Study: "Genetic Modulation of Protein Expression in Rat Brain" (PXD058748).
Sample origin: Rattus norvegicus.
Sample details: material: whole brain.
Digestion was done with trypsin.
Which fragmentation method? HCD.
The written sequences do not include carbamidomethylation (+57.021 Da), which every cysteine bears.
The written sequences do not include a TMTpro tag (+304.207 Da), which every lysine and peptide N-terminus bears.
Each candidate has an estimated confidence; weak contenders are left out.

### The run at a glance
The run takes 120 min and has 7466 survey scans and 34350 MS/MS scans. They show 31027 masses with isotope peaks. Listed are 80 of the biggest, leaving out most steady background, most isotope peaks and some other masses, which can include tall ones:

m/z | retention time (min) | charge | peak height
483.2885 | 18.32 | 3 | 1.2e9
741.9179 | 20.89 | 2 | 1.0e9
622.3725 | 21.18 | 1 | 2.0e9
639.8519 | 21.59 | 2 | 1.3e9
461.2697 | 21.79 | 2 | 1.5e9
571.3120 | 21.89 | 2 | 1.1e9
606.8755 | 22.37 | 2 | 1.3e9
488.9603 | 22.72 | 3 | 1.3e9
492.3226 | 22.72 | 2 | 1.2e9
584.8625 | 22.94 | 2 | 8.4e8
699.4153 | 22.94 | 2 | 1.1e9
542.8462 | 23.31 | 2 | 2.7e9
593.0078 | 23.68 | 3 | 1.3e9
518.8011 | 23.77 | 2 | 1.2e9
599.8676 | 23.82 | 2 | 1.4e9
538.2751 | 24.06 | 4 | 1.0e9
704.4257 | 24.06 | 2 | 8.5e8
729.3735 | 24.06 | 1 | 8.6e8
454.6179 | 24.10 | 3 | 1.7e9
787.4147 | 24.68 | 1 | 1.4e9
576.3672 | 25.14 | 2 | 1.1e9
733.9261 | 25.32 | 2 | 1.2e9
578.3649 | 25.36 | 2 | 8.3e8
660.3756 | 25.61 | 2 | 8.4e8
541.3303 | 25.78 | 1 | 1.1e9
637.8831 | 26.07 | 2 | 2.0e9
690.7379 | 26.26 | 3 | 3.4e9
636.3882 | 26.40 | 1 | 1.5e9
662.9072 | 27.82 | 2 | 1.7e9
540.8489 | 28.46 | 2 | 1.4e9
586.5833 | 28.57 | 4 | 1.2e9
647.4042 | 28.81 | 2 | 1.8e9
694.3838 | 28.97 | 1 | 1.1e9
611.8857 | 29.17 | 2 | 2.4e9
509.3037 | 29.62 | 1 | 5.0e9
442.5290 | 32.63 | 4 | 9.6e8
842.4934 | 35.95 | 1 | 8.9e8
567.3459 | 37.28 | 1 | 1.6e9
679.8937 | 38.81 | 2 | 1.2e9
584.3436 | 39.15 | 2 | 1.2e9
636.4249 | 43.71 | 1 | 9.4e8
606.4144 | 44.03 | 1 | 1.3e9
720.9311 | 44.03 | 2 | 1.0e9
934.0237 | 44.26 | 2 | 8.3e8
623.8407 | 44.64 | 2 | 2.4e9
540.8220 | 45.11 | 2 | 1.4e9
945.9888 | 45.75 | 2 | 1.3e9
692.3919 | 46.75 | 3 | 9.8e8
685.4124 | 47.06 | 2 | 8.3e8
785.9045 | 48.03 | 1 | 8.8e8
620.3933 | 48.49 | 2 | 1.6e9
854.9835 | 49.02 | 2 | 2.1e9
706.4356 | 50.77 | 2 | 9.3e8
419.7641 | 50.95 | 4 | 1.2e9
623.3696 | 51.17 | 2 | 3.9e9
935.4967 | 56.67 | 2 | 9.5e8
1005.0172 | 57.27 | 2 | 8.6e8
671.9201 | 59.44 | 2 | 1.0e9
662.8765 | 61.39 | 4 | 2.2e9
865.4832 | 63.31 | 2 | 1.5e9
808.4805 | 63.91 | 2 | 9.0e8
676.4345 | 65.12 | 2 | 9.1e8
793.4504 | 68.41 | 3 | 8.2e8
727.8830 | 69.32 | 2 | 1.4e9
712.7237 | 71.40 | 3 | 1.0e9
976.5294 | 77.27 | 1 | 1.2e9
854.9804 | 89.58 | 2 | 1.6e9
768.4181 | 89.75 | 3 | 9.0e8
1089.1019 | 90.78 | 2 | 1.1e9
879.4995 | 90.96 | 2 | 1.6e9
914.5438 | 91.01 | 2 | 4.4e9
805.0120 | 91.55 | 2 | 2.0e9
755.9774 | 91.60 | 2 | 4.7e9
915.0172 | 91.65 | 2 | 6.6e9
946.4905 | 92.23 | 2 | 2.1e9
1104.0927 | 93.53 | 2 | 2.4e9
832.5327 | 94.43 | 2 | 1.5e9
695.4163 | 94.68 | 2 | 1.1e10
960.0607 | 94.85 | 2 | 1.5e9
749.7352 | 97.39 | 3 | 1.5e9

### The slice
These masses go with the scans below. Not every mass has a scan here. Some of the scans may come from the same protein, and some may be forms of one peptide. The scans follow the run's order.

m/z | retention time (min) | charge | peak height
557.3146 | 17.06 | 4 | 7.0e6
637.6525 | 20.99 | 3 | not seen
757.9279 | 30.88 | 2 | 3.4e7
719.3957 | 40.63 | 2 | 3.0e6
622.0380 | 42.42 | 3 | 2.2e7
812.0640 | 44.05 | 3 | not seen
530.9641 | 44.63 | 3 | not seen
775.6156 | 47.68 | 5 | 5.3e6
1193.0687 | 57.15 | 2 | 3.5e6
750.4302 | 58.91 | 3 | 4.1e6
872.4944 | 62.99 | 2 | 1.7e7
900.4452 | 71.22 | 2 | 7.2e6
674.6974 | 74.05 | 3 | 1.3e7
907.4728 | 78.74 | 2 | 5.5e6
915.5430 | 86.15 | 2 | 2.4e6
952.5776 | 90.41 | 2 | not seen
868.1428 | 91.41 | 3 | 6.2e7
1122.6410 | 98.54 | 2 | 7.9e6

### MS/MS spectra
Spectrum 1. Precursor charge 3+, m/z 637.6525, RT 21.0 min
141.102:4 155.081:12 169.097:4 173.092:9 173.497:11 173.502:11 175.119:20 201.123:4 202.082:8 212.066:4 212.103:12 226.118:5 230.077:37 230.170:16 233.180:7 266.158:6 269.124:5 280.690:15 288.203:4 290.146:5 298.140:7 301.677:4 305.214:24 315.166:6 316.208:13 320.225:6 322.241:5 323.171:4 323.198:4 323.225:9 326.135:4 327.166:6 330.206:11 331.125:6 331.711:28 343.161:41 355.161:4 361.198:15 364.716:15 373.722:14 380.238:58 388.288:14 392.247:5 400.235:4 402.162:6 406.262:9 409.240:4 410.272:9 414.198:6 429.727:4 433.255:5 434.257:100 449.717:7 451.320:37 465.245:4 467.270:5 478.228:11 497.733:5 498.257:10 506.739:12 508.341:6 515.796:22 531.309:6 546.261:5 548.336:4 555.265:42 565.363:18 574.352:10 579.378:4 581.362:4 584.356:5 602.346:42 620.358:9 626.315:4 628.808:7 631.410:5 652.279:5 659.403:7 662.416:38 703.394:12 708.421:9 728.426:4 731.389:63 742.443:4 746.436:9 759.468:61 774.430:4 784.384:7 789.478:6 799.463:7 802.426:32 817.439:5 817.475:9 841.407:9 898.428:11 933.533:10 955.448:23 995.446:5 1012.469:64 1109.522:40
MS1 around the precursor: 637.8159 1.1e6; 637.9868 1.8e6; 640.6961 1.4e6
Proposed peptide: EPAEAPGGGGGTQHWR, probability 99%
Source protein: Scaffold attachment factor B2 (Safb2, A0A8I6AJV7)
Fragment annotation: 141.102 int PA-CO, 155.081 int PG, 169.097 int PA, 175.119 y1, 212.103 int PGG, 226.118 int APG, 269.124 int PGGG, 298.140 int PAE, 305.214 whole tag, 355.161 int EAPG, 361.198 y2, 406.262 a1, 434.257 b1, 449.717 y8^2, 478.228 y9^2, 497.733 y10-H2O^2, 498.257 y3, 506.739 y10^2, 531.309 b2, 546.261 y11-H2O^2, 555.265 y11^2, 574.352 a3, 602.346 b3, 626.315 y4, 703.394 a4, 731.389 b4, 774.430 a5, 784.384 y6, 802.426 b5, 841.407 y7, 898.428 y8, 955.448 y9, 995.446 y10-NH3, 1012.469 y10, 1109.522 y11

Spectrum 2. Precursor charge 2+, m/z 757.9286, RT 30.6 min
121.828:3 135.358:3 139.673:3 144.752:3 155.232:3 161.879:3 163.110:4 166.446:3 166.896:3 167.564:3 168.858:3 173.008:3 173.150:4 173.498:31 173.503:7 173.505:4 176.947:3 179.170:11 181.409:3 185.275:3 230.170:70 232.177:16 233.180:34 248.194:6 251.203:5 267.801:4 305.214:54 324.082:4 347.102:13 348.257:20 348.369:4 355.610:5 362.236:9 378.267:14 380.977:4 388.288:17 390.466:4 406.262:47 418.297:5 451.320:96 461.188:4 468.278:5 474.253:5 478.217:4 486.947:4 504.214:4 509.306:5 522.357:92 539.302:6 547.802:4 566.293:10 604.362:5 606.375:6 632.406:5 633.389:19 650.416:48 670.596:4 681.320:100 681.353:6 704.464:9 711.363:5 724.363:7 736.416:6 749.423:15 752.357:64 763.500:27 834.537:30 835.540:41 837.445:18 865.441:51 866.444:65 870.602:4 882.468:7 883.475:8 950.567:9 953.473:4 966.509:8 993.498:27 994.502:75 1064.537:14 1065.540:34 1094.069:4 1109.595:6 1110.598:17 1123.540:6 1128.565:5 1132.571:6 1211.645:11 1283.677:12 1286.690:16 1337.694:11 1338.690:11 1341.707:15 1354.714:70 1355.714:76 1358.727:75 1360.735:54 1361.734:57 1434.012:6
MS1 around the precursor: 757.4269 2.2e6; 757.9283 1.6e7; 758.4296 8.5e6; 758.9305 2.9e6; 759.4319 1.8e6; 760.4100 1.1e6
Proposed peptide: TCDALQAK, probability 99%
Source protein: proton-translocating NAD(P)(+) transhydrogenase (Nnt, A0A8I6A0P0)
Fragment annotation: 305.214 whole tag, 347.102 int CDA, 378.267 a1, 406.262 b1, 451.320 y1, 522.357 y2, 566.293 b2, 632.406 y3-H2O, 633.389 y3-NH3, 650.416 y3, 681.320 b3, 724.363 a4, 752.357 b4, 763.500 y4, 834.537 y5, 837.445 a5, 865.441 b5, 993.498 b6, 1064.537 b7, 1109.595 y7

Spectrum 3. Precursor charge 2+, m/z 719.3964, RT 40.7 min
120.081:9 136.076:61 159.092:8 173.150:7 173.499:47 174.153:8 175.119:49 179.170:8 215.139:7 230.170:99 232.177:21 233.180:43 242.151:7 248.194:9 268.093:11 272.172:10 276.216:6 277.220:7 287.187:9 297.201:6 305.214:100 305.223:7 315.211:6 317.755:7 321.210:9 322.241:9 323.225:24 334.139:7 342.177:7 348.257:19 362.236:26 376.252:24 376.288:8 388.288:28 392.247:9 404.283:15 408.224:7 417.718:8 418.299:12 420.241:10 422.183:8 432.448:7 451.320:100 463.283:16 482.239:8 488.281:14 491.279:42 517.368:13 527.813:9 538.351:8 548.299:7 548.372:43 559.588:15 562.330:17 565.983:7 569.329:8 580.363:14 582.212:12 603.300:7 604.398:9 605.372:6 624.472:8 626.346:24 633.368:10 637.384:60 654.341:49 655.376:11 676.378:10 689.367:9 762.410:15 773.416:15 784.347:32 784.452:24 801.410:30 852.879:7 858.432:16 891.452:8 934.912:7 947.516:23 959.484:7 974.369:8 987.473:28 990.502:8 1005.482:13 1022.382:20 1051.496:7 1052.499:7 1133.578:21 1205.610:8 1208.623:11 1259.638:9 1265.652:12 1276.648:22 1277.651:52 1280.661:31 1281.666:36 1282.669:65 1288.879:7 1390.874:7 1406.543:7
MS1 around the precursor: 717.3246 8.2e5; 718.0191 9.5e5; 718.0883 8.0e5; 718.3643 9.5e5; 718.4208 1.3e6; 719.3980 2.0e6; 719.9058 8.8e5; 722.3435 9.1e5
Proposed peptide: GEYFGEK, probability 99%
Source protein: cGMP-dependent protein kinase 2 (Prkg2, Q64595)
Fragment annotation: 120.081 immonium F, 136.076 immonium Y, 305.214 whole tag, 334.139 int FGE, 362.236 b1, 451.320 y1, 463.283 a2, 491.279 b2, 580.363 y2, 626.346 a3, 637.384 y3, 654.341 b3, 773.416 a4, 784.452 y4, 801.410 b4, 858.432 b5, 947.516 y5, 959.484 a6, 987.473 b6

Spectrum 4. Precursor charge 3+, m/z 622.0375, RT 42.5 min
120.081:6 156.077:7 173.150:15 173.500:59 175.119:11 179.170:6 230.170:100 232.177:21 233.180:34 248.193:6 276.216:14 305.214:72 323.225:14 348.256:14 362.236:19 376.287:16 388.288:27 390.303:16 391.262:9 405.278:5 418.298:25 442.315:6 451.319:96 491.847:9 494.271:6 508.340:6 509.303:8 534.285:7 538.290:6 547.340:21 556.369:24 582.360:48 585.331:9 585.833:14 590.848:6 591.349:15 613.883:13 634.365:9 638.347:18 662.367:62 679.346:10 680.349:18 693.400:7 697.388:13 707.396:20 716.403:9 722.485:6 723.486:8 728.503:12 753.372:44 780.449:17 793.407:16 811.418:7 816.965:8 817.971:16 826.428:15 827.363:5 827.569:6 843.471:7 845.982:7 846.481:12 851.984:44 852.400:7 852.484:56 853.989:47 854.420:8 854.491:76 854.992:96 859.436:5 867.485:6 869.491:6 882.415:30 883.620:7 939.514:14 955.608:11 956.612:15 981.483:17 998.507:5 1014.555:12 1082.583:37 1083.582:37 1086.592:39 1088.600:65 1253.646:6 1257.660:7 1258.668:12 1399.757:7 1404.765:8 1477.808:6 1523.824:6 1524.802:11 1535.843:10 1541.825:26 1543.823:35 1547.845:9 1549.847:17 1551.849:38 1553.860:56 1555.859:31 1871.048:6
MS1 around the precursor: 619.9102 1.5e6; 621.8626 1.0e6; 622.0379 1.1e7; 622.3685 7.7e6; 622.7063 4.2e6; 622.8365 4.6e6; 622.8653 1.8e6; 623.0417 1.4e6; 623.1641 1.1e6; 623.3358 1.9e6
Proposed peptide: GFEDEVKK, probability 99%
Source protein: eIF5-mimic protein 2 (Bzw1, Q6P7P5)
Fragment annotation: 120.081 immonium F, 305.214 whole tag, 362.236 b1, 442.315 y2^2, 451.319 y1, 491.847 y3^2, 509.303 b2, 556.369 y4^2, 613.883 y5^2, 638.347 b3, 707.396 b7^2, 753.372 b4, 854.420 a5, 882.415 b5, 883.620 y2, 981.483 b6

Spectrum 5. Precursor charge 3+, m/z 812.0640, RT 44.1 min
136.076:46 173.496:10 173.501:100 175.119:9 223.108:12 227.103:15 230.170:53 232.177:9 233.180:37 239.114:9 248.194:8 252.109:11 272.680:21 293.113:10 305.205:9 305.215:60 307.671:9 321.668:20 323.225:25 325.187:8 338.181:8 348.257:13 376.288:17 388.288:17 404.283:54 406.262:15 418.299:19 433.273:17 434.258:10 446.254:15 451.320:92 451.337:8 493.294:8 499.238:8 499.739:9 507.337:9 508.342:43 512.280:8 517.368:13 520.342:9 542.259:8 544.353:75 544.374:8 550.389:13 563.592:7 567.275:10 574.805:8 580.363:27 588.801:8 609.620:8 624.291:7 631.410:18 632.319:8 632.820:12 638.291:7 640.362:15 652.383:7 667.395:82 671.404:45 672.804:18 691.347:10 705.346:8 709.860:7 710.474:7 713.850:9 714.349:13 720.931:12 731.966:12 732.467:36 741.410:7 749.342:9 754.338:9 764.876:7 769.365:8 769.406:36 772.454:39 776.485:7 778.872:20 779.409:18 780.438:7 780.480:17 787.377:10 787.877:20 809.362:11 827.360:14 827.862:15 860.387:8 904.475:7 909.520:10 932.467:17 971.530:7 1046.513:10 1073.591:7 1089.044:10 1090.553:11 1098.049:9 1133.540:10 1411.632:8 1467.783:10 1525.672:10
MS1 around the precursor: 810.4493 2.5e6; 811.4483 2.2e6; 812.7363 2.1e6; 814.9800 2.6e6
Proposed peptide: TSFEYNSYDNHTYGK, probability 99%
Source protein: Myelin transcription factor 1-like protein (Myt1l, P70475)
Fragment annotation: 136.076 immonium Y, 305.215 whole tag, 406.262 b1, 446.254 y5-H2O^2, 451.320 y1, 493.294 b2, 508.342 y2, 512.280 y6^2, 640.362 b3, 671.404 y3, 741.410 a4, 769.406 b4, 772.454 y4, 904.475 a5, 932.467 b5, 1046.513 b6, 1133.540 b7, 1411.632 b9, 1525.672 b10

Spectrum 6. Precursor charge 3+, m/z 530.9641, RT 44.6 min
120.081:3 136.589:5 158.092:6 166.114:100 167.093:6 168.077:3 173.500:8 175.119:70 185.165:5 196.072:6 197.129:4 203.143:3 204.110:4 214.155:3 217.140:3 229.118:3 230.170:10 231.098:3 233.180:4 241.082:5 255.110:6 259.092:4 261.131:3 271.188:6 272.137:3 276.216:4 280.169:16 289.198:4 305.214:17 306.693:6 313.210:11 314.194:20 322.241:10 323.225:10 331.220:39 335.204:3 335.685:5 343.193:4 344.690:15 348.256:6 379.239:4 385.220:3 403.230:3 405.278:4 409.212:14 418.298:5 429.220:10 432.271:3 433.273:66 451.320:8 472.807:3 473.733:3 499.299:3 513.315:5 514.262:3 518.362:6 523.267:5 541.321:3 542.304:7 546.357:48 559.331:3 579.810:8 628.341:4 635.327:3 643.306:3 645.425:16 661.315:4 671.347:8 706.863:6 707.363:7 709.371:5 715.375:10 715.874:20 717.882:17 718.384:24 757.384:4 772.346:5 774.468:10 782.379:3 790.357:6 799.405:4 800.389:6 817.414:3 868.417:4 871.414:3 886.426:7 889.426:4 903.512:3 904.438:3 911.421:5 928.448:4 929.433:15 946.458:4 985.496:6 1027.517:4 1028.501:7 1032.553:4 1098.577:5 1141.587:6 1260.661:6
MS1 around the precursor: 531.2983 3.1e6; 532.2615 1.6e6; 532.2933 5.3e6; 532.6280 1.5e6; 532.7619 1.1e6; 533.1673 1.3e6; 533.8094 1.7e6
Proposed peptide: AGLDLEEEVRR, probability 70%; or none of these, probability 30%
Fragment annotation: 158.092 y1-NH3, 166.114 y2^2, 175.119 y1, 229.118 int LD, 231.098 int EE-CO, 241.082 int EE-H2O, 259.092 int EE, 280.169 y4^2, 305.214 whole tag, 313.210 y2-H2O, 314.194 y2-NH3, 331.220 y2, 335.685 y5-H2O^2, 344.690 y5^2, 348.256 a1, 385.220 int EVR, 405.278 a2, 409.212 y6^2, 433.273 b2, 514.262 y8-H2O^2, 518.362 a3, 523.267 y8^2, 541.321 y4-H2O, 542.304 y4-NH3, 546.357 b3, 559.331 y4, 579.810 y9^2, 671.347 y5-NH3, 774.468 b5, 799.405 y6-H2O, 800.389 y6-NH3, 817.414 y6, 903.512 b6, 1027.517 y8-H2O, 1028.501 y8-NH3, 1032.553 b7, 1141.587 y9-NH3, 1260.661 b9

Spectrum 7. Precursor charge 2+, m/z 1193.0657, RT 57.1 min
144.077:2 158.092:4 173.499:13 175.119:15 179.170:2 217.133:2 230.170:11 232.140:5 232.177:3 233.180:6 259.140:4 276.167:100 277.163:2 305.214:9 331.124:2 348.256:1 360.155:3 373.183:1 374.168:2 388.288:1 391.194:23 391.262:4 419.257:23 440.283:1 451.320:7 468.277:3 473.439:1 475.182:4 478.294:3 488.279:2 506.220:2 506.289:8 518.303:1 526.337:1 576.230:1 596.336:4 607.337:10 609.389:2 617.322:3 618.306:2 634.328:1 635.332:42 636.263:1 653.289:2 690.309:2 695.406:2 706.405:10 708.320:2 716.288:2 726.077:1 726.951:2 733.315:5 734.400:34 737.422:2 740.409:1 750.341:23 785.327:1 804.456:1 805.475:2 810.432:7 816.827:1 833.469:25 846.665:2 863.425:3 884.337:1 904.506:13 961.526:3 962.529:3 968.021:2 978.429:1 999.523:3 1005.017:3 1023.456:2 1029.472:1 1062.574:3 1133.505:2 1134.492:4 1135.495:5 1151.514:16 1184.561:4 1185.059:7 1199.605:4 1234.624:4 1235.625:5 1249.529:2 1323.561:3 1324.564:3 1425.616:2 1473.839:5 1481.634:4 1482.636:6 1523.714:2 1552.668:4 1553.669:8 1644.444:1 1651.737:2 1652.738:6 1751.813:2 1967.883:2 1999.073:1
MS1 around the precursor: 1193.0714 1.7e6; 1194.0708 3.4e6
Proposed peptide: NSEVVAGTGDQCLPFDDTR, probability 99%
Source protein: Teneurin transmembrane protein 4 (Tenm4, A0ABK0LJN5)
Fragment annotation: 158.092 y1-NH3, 175.119 y1, 259.140 y2-NH3, 276.167 y2, 305.214 whole tag, 331.124 int GTGD, 360.155 int PFD, 373.183 y3-H2O, 374.168 y3-NH3, 391.194 y3, 391.262 a1, 419.257 b1, 475.182 int PFDD, 478.294 a2, 488.279 b2-H2O, 506.220 y4, 506.289 b2, 576.230 int PFDDT, 607.337 a3, 617.322 b3-H2O, 618.306 b3-NH3, 635.332 b3, 636.263 y5-NH3, 653.289 y5, 706.405 a4, 733.315 y6-NH3, 734.400 b4, 750.341 y6, 805.475 a5, 833.469 b5, 863.425 y7, 904.506 b6, 961.526 b7, 962.529 b7 iso1, 1023.456 y8, 1062.574 b8, 1133.505 y9-H2O, 1134.492 y9-NH3, 1135.495 y9-NH3 iso1, 1151.514 y9, 1184.561 prec-NH3^2, 1185.059 prec-NH3^2 iso1, 1234.624 b10, 1235.625 b10 iso1, 1323.561 y11, 1324.564 y11 iso1, 1481.634 y13, 1482.636 y13 iso1, 1552.668 y14, 1651.737 y15

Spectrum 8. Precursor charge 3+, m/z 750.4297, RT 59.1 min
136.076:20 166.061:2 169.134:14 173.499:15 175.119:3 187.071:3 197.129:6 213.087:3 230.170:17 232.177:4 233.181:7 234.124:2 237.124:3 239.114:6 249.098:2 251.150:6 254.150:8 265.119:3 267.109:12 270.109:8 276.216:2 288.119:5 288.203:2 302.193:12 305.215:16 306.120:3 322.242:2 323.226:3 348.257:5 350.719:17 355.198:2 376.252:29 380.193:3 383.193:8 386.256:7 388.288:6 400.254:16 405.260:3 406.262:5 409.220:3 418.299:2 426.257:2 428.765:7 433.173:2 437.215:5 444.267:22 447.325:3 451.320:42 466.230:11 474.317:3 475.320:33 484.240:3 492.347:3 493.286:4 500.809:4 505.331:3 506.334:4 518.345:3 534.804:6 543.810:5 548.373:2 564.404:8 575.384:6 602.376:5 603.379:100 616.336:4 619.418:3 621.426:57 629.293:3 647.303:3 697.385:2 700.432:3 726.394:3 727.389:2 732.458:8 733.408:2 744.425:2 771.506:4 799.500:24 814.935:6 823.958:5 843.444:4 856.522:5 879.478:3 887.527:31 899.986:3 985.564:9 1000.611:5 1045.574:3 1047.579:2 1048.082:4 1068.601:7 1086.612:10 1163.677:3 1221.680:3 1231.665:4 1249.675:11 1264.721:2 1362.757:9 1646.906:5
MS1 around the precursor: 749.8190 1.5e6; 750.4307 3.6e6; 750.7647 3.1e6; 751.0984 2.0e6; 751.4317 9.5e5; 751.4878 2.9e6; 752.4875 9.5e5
Proposed peptide: AVQPVGETYIHEGLK, probability 99%
Source protein: Anthrax toxin receptor (Antxr2, A0A8I5ZVI5)
Fragment annotation: 136.076 immonium Y, 169.134 int PV-CO, 187.071 int GE, 197.129 int PV, 237.124 int TY-CO, 239.114 int HE-CO, 249.098 int HE-H2O, 251.150 int IH, 254.150 int PVG, 265.119 int TY, 267.109 int HE, 270.109 int GET-H2O, 288.119 int GET, 305.215 whole tag, 348.257 a1, 376.252 b1, 380.193 int IHE, 383.193 int PVGE, 437.215 int IHEG, 444.267 y5^2, 447.325 a2, 451.320 y1, 475.320 b2, 484.240 int PVGET, 500.809 y6^2, 564.404 y2, 575.384 a3, 603.379 b3, 621.426 y3, 647.303 int PVGETY, 697.385 y9^2, 700.432 b4, 732.458 y4-H2O, 744.425 prec-H2O^3, 771.506 a5, 799.500 b5, 814.935 b12^2, 823.958 y12^2, 843.444 b13^2, 856.522 b6, 879.478 y13-NH3^2, 887.527 y5, 899.986 b14^2, 985.564 b7, 1000.611 y6, 1068.601 b8-H2O, 1086.612 b8, 1163.677 y7, 1221.680 a9, 1231.665 b9-H2O, 1249.675 b9, 1264.721 y8, 1362.757 b10, 1646.906 y12

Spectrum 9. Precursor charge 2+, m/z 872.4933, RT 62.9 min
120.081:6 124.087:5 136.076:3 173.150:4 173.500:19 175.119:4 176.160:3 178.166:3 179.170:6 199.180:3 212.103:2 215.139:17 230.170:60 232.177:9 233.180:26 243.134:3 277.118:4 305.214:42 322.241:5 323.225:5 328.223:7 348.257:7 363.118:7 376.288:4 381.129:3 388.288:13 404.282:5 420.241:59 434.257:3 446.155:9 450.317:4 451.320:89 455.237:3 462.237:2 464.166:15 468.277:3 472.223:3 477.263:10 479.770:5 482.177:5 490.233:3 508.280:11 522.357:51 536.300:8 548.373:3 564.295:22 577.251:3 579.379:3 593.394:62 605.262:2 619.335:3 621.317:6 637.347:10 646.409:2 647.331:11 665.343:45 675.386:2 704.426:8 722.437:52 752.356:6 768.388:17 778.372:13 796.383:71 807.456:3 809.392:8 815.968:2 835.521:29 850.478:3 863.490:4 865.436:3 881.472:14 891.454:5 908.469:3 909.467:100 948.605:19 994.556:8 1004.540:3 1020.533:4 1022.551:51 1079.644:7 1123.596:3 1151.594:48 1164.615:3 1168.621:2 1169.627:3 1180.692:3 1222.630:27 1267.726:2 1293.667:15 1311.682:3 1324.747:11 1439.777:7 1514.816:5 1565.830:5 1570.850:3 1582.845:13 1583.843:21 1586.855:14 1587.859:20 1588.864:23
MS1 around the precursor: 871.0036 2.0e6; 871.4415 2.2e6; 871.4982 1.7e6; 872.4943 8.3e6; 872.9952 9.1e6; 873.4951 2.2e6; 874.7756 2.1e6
Proposed peptide: DGSTMLIEAAK, probability 99%
Source protein: Ankyrin repeat domain-containing protein 17 (Ankrd17, A0A8I6AAR9)
Fragment annotation: 215.139 int IE-CO, 243.134 int IE, 305.214 whole tag, 420.241 b1, 451.320 y1, 477.263 b2, 522.357 y2, 536.300 a3, 564.295 b3, 593.394 y3, 637.347 a4, 647.331 b4-H2O, 665.343 b4, 704.426 y4-H2O, 722.437 y4, 768.388 a5, 778.372 b5-H2O, 796.383 b5, 835.521 y5, 863.490 prec-H2O^2, 881.472 a6, 891.454 b6-H2O, 909.467 b6, 948.605 y6, 994.556 a7, 1004.540 b7-H2O, 1022.551 b7, 1079.644 y7, 1123.596 a8, 1151.594 b8, 1180.692 y8, 1222.630 b9, 1267.726 y9, 1293.667 b10, 1324.747 y10

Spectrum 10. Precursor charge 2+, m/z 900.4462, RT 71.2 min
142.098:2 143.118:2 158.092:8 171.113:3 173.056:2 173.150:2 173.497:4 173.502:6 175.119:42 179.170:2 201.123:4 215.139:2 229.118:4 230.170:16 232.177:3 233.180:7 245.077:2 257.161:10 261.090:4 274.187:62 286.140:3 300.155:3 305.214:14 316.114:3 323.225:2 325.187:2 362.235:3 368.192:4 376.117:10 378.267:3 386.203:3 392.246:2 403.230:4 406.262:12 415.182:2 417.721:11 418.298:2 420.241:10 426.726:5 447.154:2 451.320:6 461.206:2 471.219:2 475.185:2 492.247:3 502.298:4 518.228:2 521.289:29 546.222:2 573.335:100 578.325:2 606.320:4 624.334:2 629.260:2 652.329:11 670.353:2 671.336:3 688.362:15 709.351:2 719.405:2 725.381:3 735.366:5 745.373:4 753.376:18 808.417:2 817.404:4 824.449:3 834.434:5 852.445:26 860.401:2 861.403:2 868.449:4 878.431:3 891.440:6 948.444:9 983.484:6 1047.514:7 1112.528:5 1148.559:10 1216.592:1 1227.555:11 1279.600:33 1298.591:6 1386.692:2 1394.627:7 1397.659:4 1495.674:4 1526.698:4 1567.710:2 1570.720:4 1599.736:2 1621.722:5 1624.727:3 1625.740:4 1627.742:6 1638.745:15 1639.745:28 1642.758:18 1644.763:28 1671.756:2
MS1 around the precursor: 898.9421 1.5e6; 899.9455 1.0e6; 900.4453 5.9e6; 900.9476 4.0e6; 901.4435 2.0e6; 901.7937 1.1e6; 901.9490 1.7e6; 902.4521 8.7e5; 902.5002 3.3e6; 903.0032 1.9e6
Proposed peptide: TDMTVMEDAVEVR, probability 99%
Source protein: RCG46046 (Astn1, A6ID38)
Fragment annotation: 143.118 int AV-CO, 158.092 y1-NH3, 171.113 int AV, 175.119 y1, 201.123 int TV, 229.118 int VE, 245.077 int ED, 257.161 y2-NH3, 261.090 int ME, 274.187 y2, 286.140 int DAV, 300.155 int AVE, 305.214 whole tag, 316.114 int EDA, 376.117 int MED, 378.267 a1, 386.203 y3-NH3, 403.230 y3, 406.262 b1, 415.182 int EDAV, 447.154 int MEDA, 461.206 int TVME, 475.185 int VMED, 502.298 y4, 521.289 b2, 573.335 y5, 624.334 a3, 652.329 b3, 670.353 y6-H2O, 671.336 y6-NH3, 688.362 y6, 725.381 a4, 735.366 b4-H2O, 753.376 b4, 817.404 y7, 824.449 a5, 834.434 b5-H2O, 852.445 b5, 891.440 prec-H2O^2, 948.444 y8, 983.484 b6, 1047.514 y9, 1112.528 b7, 1148.559 y10, 1227.555 b8, 1279.600 y11, 1298.591 b9, 1394.627 y12, 1397.659 b10, 1526.698 b11

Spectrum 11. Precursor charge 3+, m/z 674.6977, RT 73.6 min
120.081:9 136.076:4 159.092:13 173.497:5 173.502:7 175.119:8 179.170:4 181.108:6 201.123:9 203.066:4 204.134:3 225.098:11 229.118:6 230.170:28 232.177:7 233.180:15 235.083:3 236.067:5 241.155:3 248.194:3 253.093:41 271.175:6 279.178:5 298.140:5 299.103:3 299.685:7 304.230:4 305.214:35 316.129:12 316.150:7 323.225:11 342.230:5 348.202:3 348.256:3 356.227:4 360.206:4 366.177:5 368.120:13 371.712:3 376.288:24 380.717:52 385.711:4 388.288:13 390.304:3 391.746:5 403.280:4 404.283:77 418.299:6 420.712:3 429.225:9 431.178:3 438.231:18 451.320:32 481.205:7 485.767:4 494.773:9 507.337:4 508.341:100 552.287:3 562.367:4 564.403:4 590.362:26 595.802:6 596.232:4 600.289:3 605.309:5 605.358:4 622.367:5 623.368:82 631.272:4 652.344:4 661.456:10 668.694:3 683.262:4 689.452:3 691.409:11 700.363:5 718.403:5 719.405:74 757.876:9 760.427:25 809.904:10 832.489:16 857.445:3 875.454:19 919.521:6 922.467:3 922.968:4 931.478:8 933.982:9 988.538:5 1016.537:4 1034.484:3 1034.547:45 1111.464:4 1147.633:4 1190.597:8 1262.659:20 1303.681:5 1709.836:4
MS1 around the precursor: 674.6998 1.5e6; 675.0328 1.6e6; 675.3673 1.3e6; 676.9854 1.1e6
Proposed peptide: VWELSDIDHDGK, probability 99%
Source protein: Epidermal growth factor receptor pathway substrate 15 (Eps15, A0A8I5YC99)
Fragment annotation: 159.092 immonium W, 201.123 int LS, 203.066 int SD, 225.098 int DH-CO, 229.118 int DI, 253.093 int DH, 298.140 int LSD-H2O, 305.214 whole tag, 316.129 int WE, 316.150 int LSD, 366.177 int IDH, 368.120 int DHD, 371.712 y4-H2O^2, 376.288 a1, 380.717 y4^2, 404.283 b1, 429.225 y5-H2O^2, 431.178 int SDID, 438.231 y5^2, 451.320 y1, 481.205 int DIDH, 485.767 y6-H2O^2, 494.773 y6^2, 508.341 y2, 552.287 y7^2, 562.367 a2, 590.362 b2, 595.802 y8^2, 605.358 y3-H2O, 623.368 y3, 652.344 y9^2, 668.694 prec-H2O^3, 691.409 a3, 700.363 b9^2, 719.405 b3, 757.876 b10^2, 760.427 y4, 809.904 y11^2, 832.489 b4, 857.445 y5-H2O, 875.454 y5, 919.521 b5, 988.538 y6, 1016.537 b6-H2O, 1034.547 b6, 1147.633 b7, 1190.597 y8, 1262.659 b8, 1303.681 y9

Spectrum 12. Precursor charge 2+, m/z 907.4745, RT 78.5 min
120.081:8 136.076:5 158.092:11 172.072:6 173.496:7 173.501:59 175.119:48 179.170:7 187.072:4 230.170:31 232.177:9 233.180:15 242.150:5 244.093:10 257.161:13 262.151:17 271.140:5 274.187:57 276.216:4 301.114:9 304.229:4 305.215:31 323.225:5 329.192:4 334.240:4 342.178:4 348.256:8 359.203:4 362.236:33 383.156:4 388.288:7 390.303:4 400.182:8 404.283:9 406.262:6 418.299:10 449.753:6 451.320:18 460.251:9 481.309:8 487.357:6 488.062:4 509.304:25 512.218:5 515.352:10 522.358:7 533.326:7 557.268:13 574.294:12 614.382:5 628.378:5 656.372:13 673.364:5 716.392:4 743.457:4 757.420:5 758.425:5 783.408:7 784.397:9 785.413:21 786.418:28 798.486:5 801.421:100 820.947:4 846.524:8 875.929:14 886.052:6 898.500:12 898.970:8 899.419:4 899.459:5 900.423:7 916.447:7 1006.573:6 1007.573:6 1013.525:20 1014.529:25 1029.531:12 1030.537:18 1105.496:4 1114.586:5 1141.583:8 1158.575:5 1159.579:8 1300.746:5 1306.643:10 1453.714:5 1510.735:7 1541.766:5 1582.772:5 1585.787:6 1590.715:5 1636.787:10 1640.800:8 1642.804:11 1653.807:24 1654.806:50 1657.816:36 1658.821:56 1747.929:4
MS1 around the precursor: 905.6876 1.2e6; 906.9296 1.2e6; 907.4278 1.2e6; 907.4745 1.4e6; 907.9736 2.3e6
Proposed peptide: GFFEIDQVNGEVR, probability 99%
Source protein: Protocadherin-19 (Pcdh19, A0A0G2K8I5)
Fragment annotation: 120.081 immonium F, 158.092 y1-NH3, 175.119 y1, 257.161 y2-NH3, 271.140 int VNG, 274.187 y2, 301.114 int NGE, 305.215 whole tag, 334.240 a1, 342.178 int QVN, 362.236 b1, 400.182 int VNGE, 460.251 y4, 481.309 a2, 509.304 b2, 557.268 y5-NH3, 574.294 y5, 628.378 a3, 656.372 b3, 673.364 y6, 757.420 a4, 783.408 y7-H2O, 784.397 y7-NH3, 785.413 b4, 801.421 y7, 898.500 b5, 899.419 y8-NH3, 916.447 y8, 1013.525 b6, 1014.529 b6 iso1, 1029.531 y9, 1141.583 b7, 1158.575 y10

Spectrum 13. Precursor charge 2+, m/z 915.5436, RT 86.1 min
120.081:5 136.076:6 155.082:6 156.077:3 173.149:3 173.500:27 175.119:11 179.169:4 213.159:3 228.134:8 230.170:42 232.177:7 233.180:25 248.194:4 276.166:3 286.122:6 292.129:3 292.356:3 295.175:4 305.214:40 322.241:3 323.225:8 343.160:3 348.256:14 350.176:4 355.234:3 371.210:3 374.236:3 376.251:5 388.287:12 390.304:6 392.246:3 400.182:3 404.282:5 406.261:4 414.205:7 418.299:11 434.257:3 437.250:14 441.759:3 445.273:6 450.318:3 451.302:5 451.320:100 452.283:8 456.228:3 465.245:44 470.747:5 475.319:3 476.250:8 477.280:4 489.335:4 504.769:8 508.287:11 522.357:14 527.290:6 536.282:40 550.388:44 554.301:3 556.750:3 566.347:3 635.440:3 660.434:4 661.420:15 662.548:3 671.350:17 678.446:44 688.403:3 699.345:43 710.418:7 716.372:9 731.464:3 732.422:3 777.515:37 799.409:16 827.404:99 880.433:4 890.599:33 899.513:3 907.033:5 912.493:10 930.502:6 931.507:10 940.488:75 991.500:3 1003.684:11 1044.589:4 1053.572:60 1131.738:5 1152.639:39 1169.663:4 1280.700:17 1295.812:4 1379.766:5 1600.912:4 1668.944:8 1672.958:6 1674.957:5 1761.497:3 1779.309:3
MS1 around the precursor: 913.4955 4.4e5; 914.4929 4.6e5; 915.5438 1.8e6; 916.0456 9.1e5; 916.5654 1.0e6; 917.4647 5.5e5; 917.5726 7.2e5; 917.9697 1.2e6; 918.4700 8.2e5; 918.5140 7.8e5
Proposed peptide: CAYQILVQVK, probability 99%
Source protein: Serine/threonine-protein phosphatase 5 (Ppp5c, P53042)
Fragment annotation: 136.076 immonium Y, 213.159 int LV, 228.134 int VQ, 292.129 int YQ, 305.214 whole tag, 355.234 int QIL, 437.250 a1, 451.320 y1, 465.245 b1, 476.250 int AYQI, 508.287 a2, 536.282 b2, 550.388 y2, 660.434 y3-H2O, 661.420 y3-NH3, 671.350 a3, 678.446 y3, 699.345 b3, 777.515 y4, 799.409 a4, 827.404 b4, 890.599 y5, 907.033 prec-NH3^2, 912.493 a5, 940.488 b5, 1003.684 y6, 1053.572 b6, 1131.738 y7, 1152.639 b7, 1280.700 b8, 1379.766 b9

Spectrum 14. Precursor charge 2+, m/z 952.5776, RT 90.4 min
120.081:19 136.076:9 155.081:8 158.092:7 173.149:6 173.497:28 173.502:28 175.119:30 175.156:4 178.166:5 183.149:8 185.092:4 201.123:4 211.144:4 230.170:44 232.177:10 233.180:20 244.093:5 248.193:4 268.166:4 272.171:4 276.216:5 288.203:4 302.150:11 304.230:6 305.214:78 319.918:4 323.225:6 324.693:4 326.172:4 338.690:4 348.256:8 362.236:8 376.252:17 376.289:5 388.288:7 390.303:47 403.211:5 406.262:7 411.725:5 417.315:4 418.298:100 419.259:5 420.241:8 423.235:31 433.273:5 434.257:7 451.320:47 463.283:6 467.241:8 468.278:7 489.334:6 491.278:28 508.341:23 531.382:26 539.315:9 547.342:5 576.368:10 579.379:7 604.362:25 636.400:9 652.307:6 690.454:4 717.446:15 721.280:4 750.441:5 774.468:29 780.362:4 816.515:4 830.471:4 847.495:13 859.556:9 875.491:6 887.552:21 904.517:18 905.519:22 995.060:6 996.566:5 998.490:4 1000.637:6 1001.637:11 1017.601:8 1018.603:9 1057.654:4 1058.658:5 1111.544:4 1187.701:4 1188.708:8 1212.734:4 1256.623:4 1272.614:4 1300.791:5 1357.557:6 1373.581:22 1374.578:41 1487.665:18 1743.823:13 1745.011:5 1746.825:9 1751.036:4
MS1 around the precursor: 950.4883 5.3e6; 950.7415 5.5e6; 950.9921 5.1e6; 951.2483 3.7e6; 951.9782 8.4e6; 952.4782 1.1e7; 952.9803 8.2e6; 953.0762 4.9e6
Proposed peptide: GEILGLLGPNGAGK, probability 99%
Source protein: Cholesterol transporter ABCA5 (Abca5, Q8CF82)
Fragment annotation: 268.166 int LGP, 305.214 whole tag, 362.236 b1, 451.320 y1, 463.283 a2, 491.278 b2, 508.341 y2, 576.368 a3, 579.379 y3, 604.362 b3, 636.400 y4, 717.446 b4, 750.441 y5, 774.468 b5, 830.471 y6-NH3, 847.495 y6, 859.556 a6, 887.552 b6, 904.517 y7, 1000.637 b7, 1017.601 y8, 1018.603 y8 iso1, 1057.654 b8, 1187.701 y10, 1300.791 y11

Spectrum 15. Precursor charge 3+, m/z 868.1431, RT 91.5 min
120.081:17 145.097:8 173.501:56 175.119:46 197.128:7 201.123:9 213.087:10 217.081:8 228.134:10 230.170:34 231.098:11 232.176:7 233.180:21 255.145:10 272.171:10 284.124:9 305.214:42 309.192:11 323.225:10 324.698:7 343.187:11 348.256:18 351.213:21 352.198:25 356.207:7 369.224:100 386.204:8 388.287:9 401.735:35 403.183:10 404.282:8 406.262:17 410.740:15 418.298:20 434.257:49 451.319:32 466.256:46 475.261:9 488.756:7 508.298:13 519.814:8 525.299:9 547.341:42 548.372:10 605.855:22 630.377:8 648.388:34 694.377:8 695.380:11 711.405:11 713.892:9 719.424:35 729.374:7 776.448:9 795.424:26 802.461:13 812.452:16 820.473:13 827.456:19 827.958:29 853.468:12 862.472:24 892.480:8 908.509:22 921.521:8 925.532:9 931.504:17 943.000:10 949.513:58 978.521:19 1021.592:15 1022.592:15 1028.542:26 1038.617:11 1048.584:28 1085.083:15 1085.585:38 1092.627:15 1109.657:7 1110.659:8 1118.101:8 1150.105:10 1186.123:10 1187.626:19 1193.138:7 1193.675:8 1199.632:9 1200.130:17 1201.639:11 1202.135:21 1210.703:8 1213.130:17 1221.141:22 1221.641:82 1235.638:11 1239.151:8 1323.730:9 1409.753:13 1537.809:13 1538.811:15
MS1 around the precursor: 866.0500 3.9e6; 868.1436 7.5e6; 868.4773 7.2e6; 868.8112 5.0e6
Proposed peptide: ELTATEVQSETALLTWRPPR, probability 99%
Source protein: Tenascin (Tnc, A0A8I6ARC1)
Fragment annotation: 175.119 y1, 213.087 int TE-H2O, 217.081 int SE, 228.134 int VQ, 231.098 int TE, 255.145 y2-NH3, 272.171 y2, 305.214 whole tag, 343.187 int WR, 351.213 y3-H2O, 352.198 y3-NH3, 356.207 y5^2, 369.224 y3, 403.183 int TATE, 406.262 a1, 434.257 b1, 508.298 y4-NH3, 519.814 y8^2, 547.341 b2, 605.855 y10^2, 630.377 b3-H2O, 648.388 b3, 694.377 y5-NH3, 711.405 y5, 713.892 y12^2, 719.424 b4, 795.424 y6-NH3, 802.461 b5-H2O, 812.452 y6, 820.473 b5, 827.456 y14^2, 827.958 y14^2 iso1, 862.472 prec-NH3^3, 908.509 y7-NH3, 921.521 a6, 925.532 y7, 931.504 b6-H2O, 949.513 b6, 1021.592 y8-NH3, 1022.592 y8-NH3 iso1, 1028.542 y18^2, 1038.617 y8, 1048.584 b7, 1085.083 y19^2, 1085.585 y19^2 iso1, 1092.627 y9-NH3, 1109.657 y9, 1110.659 y9 iso1, 1193.675 y10-NH3, 1210.703 y10, 1409.753 y12-NH3, 1537.809 y13-NH3, 1538.811 y13-NH3 iso1

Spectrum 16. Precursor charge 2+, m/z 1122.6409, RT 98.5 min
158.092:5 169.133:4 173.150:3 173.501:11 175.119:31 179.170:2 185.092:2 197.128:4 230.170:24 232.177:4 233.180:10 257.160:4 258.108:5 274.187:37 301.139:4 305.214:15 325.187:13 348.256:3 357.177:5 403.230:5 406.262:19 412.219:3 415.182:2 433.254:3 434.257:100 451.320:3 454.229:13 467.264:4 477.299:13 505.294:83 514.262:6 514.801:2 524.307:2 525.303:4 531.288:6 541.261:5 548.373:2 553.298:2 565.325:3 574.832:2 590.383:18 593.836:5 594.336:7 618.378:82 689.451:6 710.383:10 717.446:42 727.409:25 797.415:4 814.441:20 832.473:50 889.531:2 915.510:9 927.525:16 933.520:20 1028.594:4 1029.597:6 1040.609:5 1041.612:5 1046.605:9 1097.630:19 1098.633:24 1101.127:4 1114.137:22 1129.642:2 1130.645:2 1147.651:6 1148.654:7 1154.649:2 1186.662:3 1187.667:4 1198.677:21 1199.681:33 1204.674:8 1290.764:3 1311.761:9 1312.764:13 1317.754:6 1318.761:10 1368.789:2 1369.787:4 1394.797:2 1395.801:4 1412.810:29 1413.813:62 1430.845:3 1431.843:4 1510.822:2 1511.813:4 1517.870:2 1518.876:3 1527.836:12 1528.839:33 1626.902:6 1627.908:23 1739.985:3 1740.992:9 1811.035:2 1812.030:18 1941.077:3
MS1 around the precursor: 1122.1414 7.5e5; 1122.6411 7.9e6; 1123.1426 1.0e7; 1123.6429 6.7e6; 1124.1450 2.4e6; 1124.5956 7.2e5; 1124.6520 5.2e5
Proposed peptide: EALVDTLTGILSPVQEVR, probability 99%
Source protein: Importin 9 (Ipo9, D4A857)
Fragment annotation: 158.092 y1-NH3, 169.133 int PV-CO, 175.119 y1, 185.092 int SP, 197.128 int PV, 257.160 y2-NH3, 258.108 int QE, 274.187 y2, 305.214 whole tag, 325.187 int PVQ, 357.177 int VQE, 403.230 y3, 406.262 a1, 412.219 int SPVQ, 434.257 b1, 454.229 int PVQE, 477.299 a2, 505.294 b2, 514.262 y4-NH3, 531.288 y4, 553.298 int PVQEV, 590.383 a3, 618.378 b3, 689.451 a4, 710.383 y6-NH3, 717.446 b4, 727.409 y6, 797.415 y7-NH3, 814.441 y7, 832.473 b5, 915.510 b6-H2O, 927.525 y8, 933.520 b6, 1028.594 b7-H2O, 1040.609 y9, 1041.612 y9 iso1, 1046.605 b7, 1097.630 y10, 1098.633 y10 iso1, 1114.137 prec-NH3^2, 1129.642 b8-H2O, 1130.645 b8-H2O iso1, 1147.651 b8, 1148.654 b8 iso1, 1186.662 b9-H2O, 1187.667 b9-H2O iso1, 1198.677 y11, 1204.674 b9, 1311.761 y12, 1312.764 y12 iso1, 1317.754 b10, 1394.797 y13-H2O, 1412.810 y13, 1430.845 b11, 1431.843 b11 iso1, 1510.822 y14-NH3, 1511.813 y14-NH3 iso1, 1517.870 b12, 1518.876 b12 iso1, 1527.836 y14, 1626.902 y15, 1739.985 y16, 1811.035 y17

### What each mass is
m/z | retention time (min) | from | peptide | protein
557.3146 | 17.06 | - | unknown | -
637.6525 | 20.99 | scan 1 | EPAEAPGGGGGTQHWR | Safb2
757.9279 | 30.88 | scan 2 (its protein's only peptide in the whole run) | TCDALQAK | Nnt (rests on one peptide)
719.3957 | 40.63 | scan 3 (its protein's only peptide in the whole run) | GEYFGEK | Prkg2 (rests on one peptide)
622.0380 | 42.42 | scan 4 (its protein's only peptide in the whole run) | GFEDEVKK | Bzw1 (rests on one peptide)
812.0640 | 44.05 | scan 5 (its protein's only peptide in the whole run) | TSFEYNSYDNHTYGK | Myt1l (rests on one peptide)
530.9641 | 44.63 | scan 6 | AGLDLEEEVRR (uncertain) | -
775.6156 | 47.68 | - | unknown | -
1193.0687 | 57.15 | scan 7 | NSEVVAGTGDQCLPFDDTR | Tenm4
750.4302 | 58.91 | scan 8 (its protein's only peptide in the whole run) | AVQPVGETYIHEGLK | Antxr2 (rests on one peptide)
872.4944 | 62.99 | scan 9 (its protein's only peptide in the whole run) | DGSTMLIEAAK | Ankrd17 (rests on one peptide)
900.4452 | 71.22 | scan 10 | TDMTVMEDAVEVR | Astn1
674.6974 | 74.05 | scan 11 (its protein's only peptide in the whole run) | VWELSDIDHDGK | Eps15 (rests on one peptide)
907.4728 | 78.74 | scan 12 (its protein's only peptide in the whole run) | GFFEIDQVNGEVR | Pcdh19 (rests on one peptide)
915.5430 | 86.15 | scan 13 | CAYQILVQVK | Ppp5c
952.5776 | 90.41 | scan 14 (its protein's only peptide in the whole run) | GEILGLLGPNGAGK | Abca5 (rests on one peptide)
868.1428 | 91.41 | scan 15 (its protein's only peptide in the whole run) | ELTATEVQSETALLTWRPPR | Tnc (rests on one peptide)
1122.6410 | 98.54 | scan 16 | EALVDTLTGILSPVQEVR | Ipo9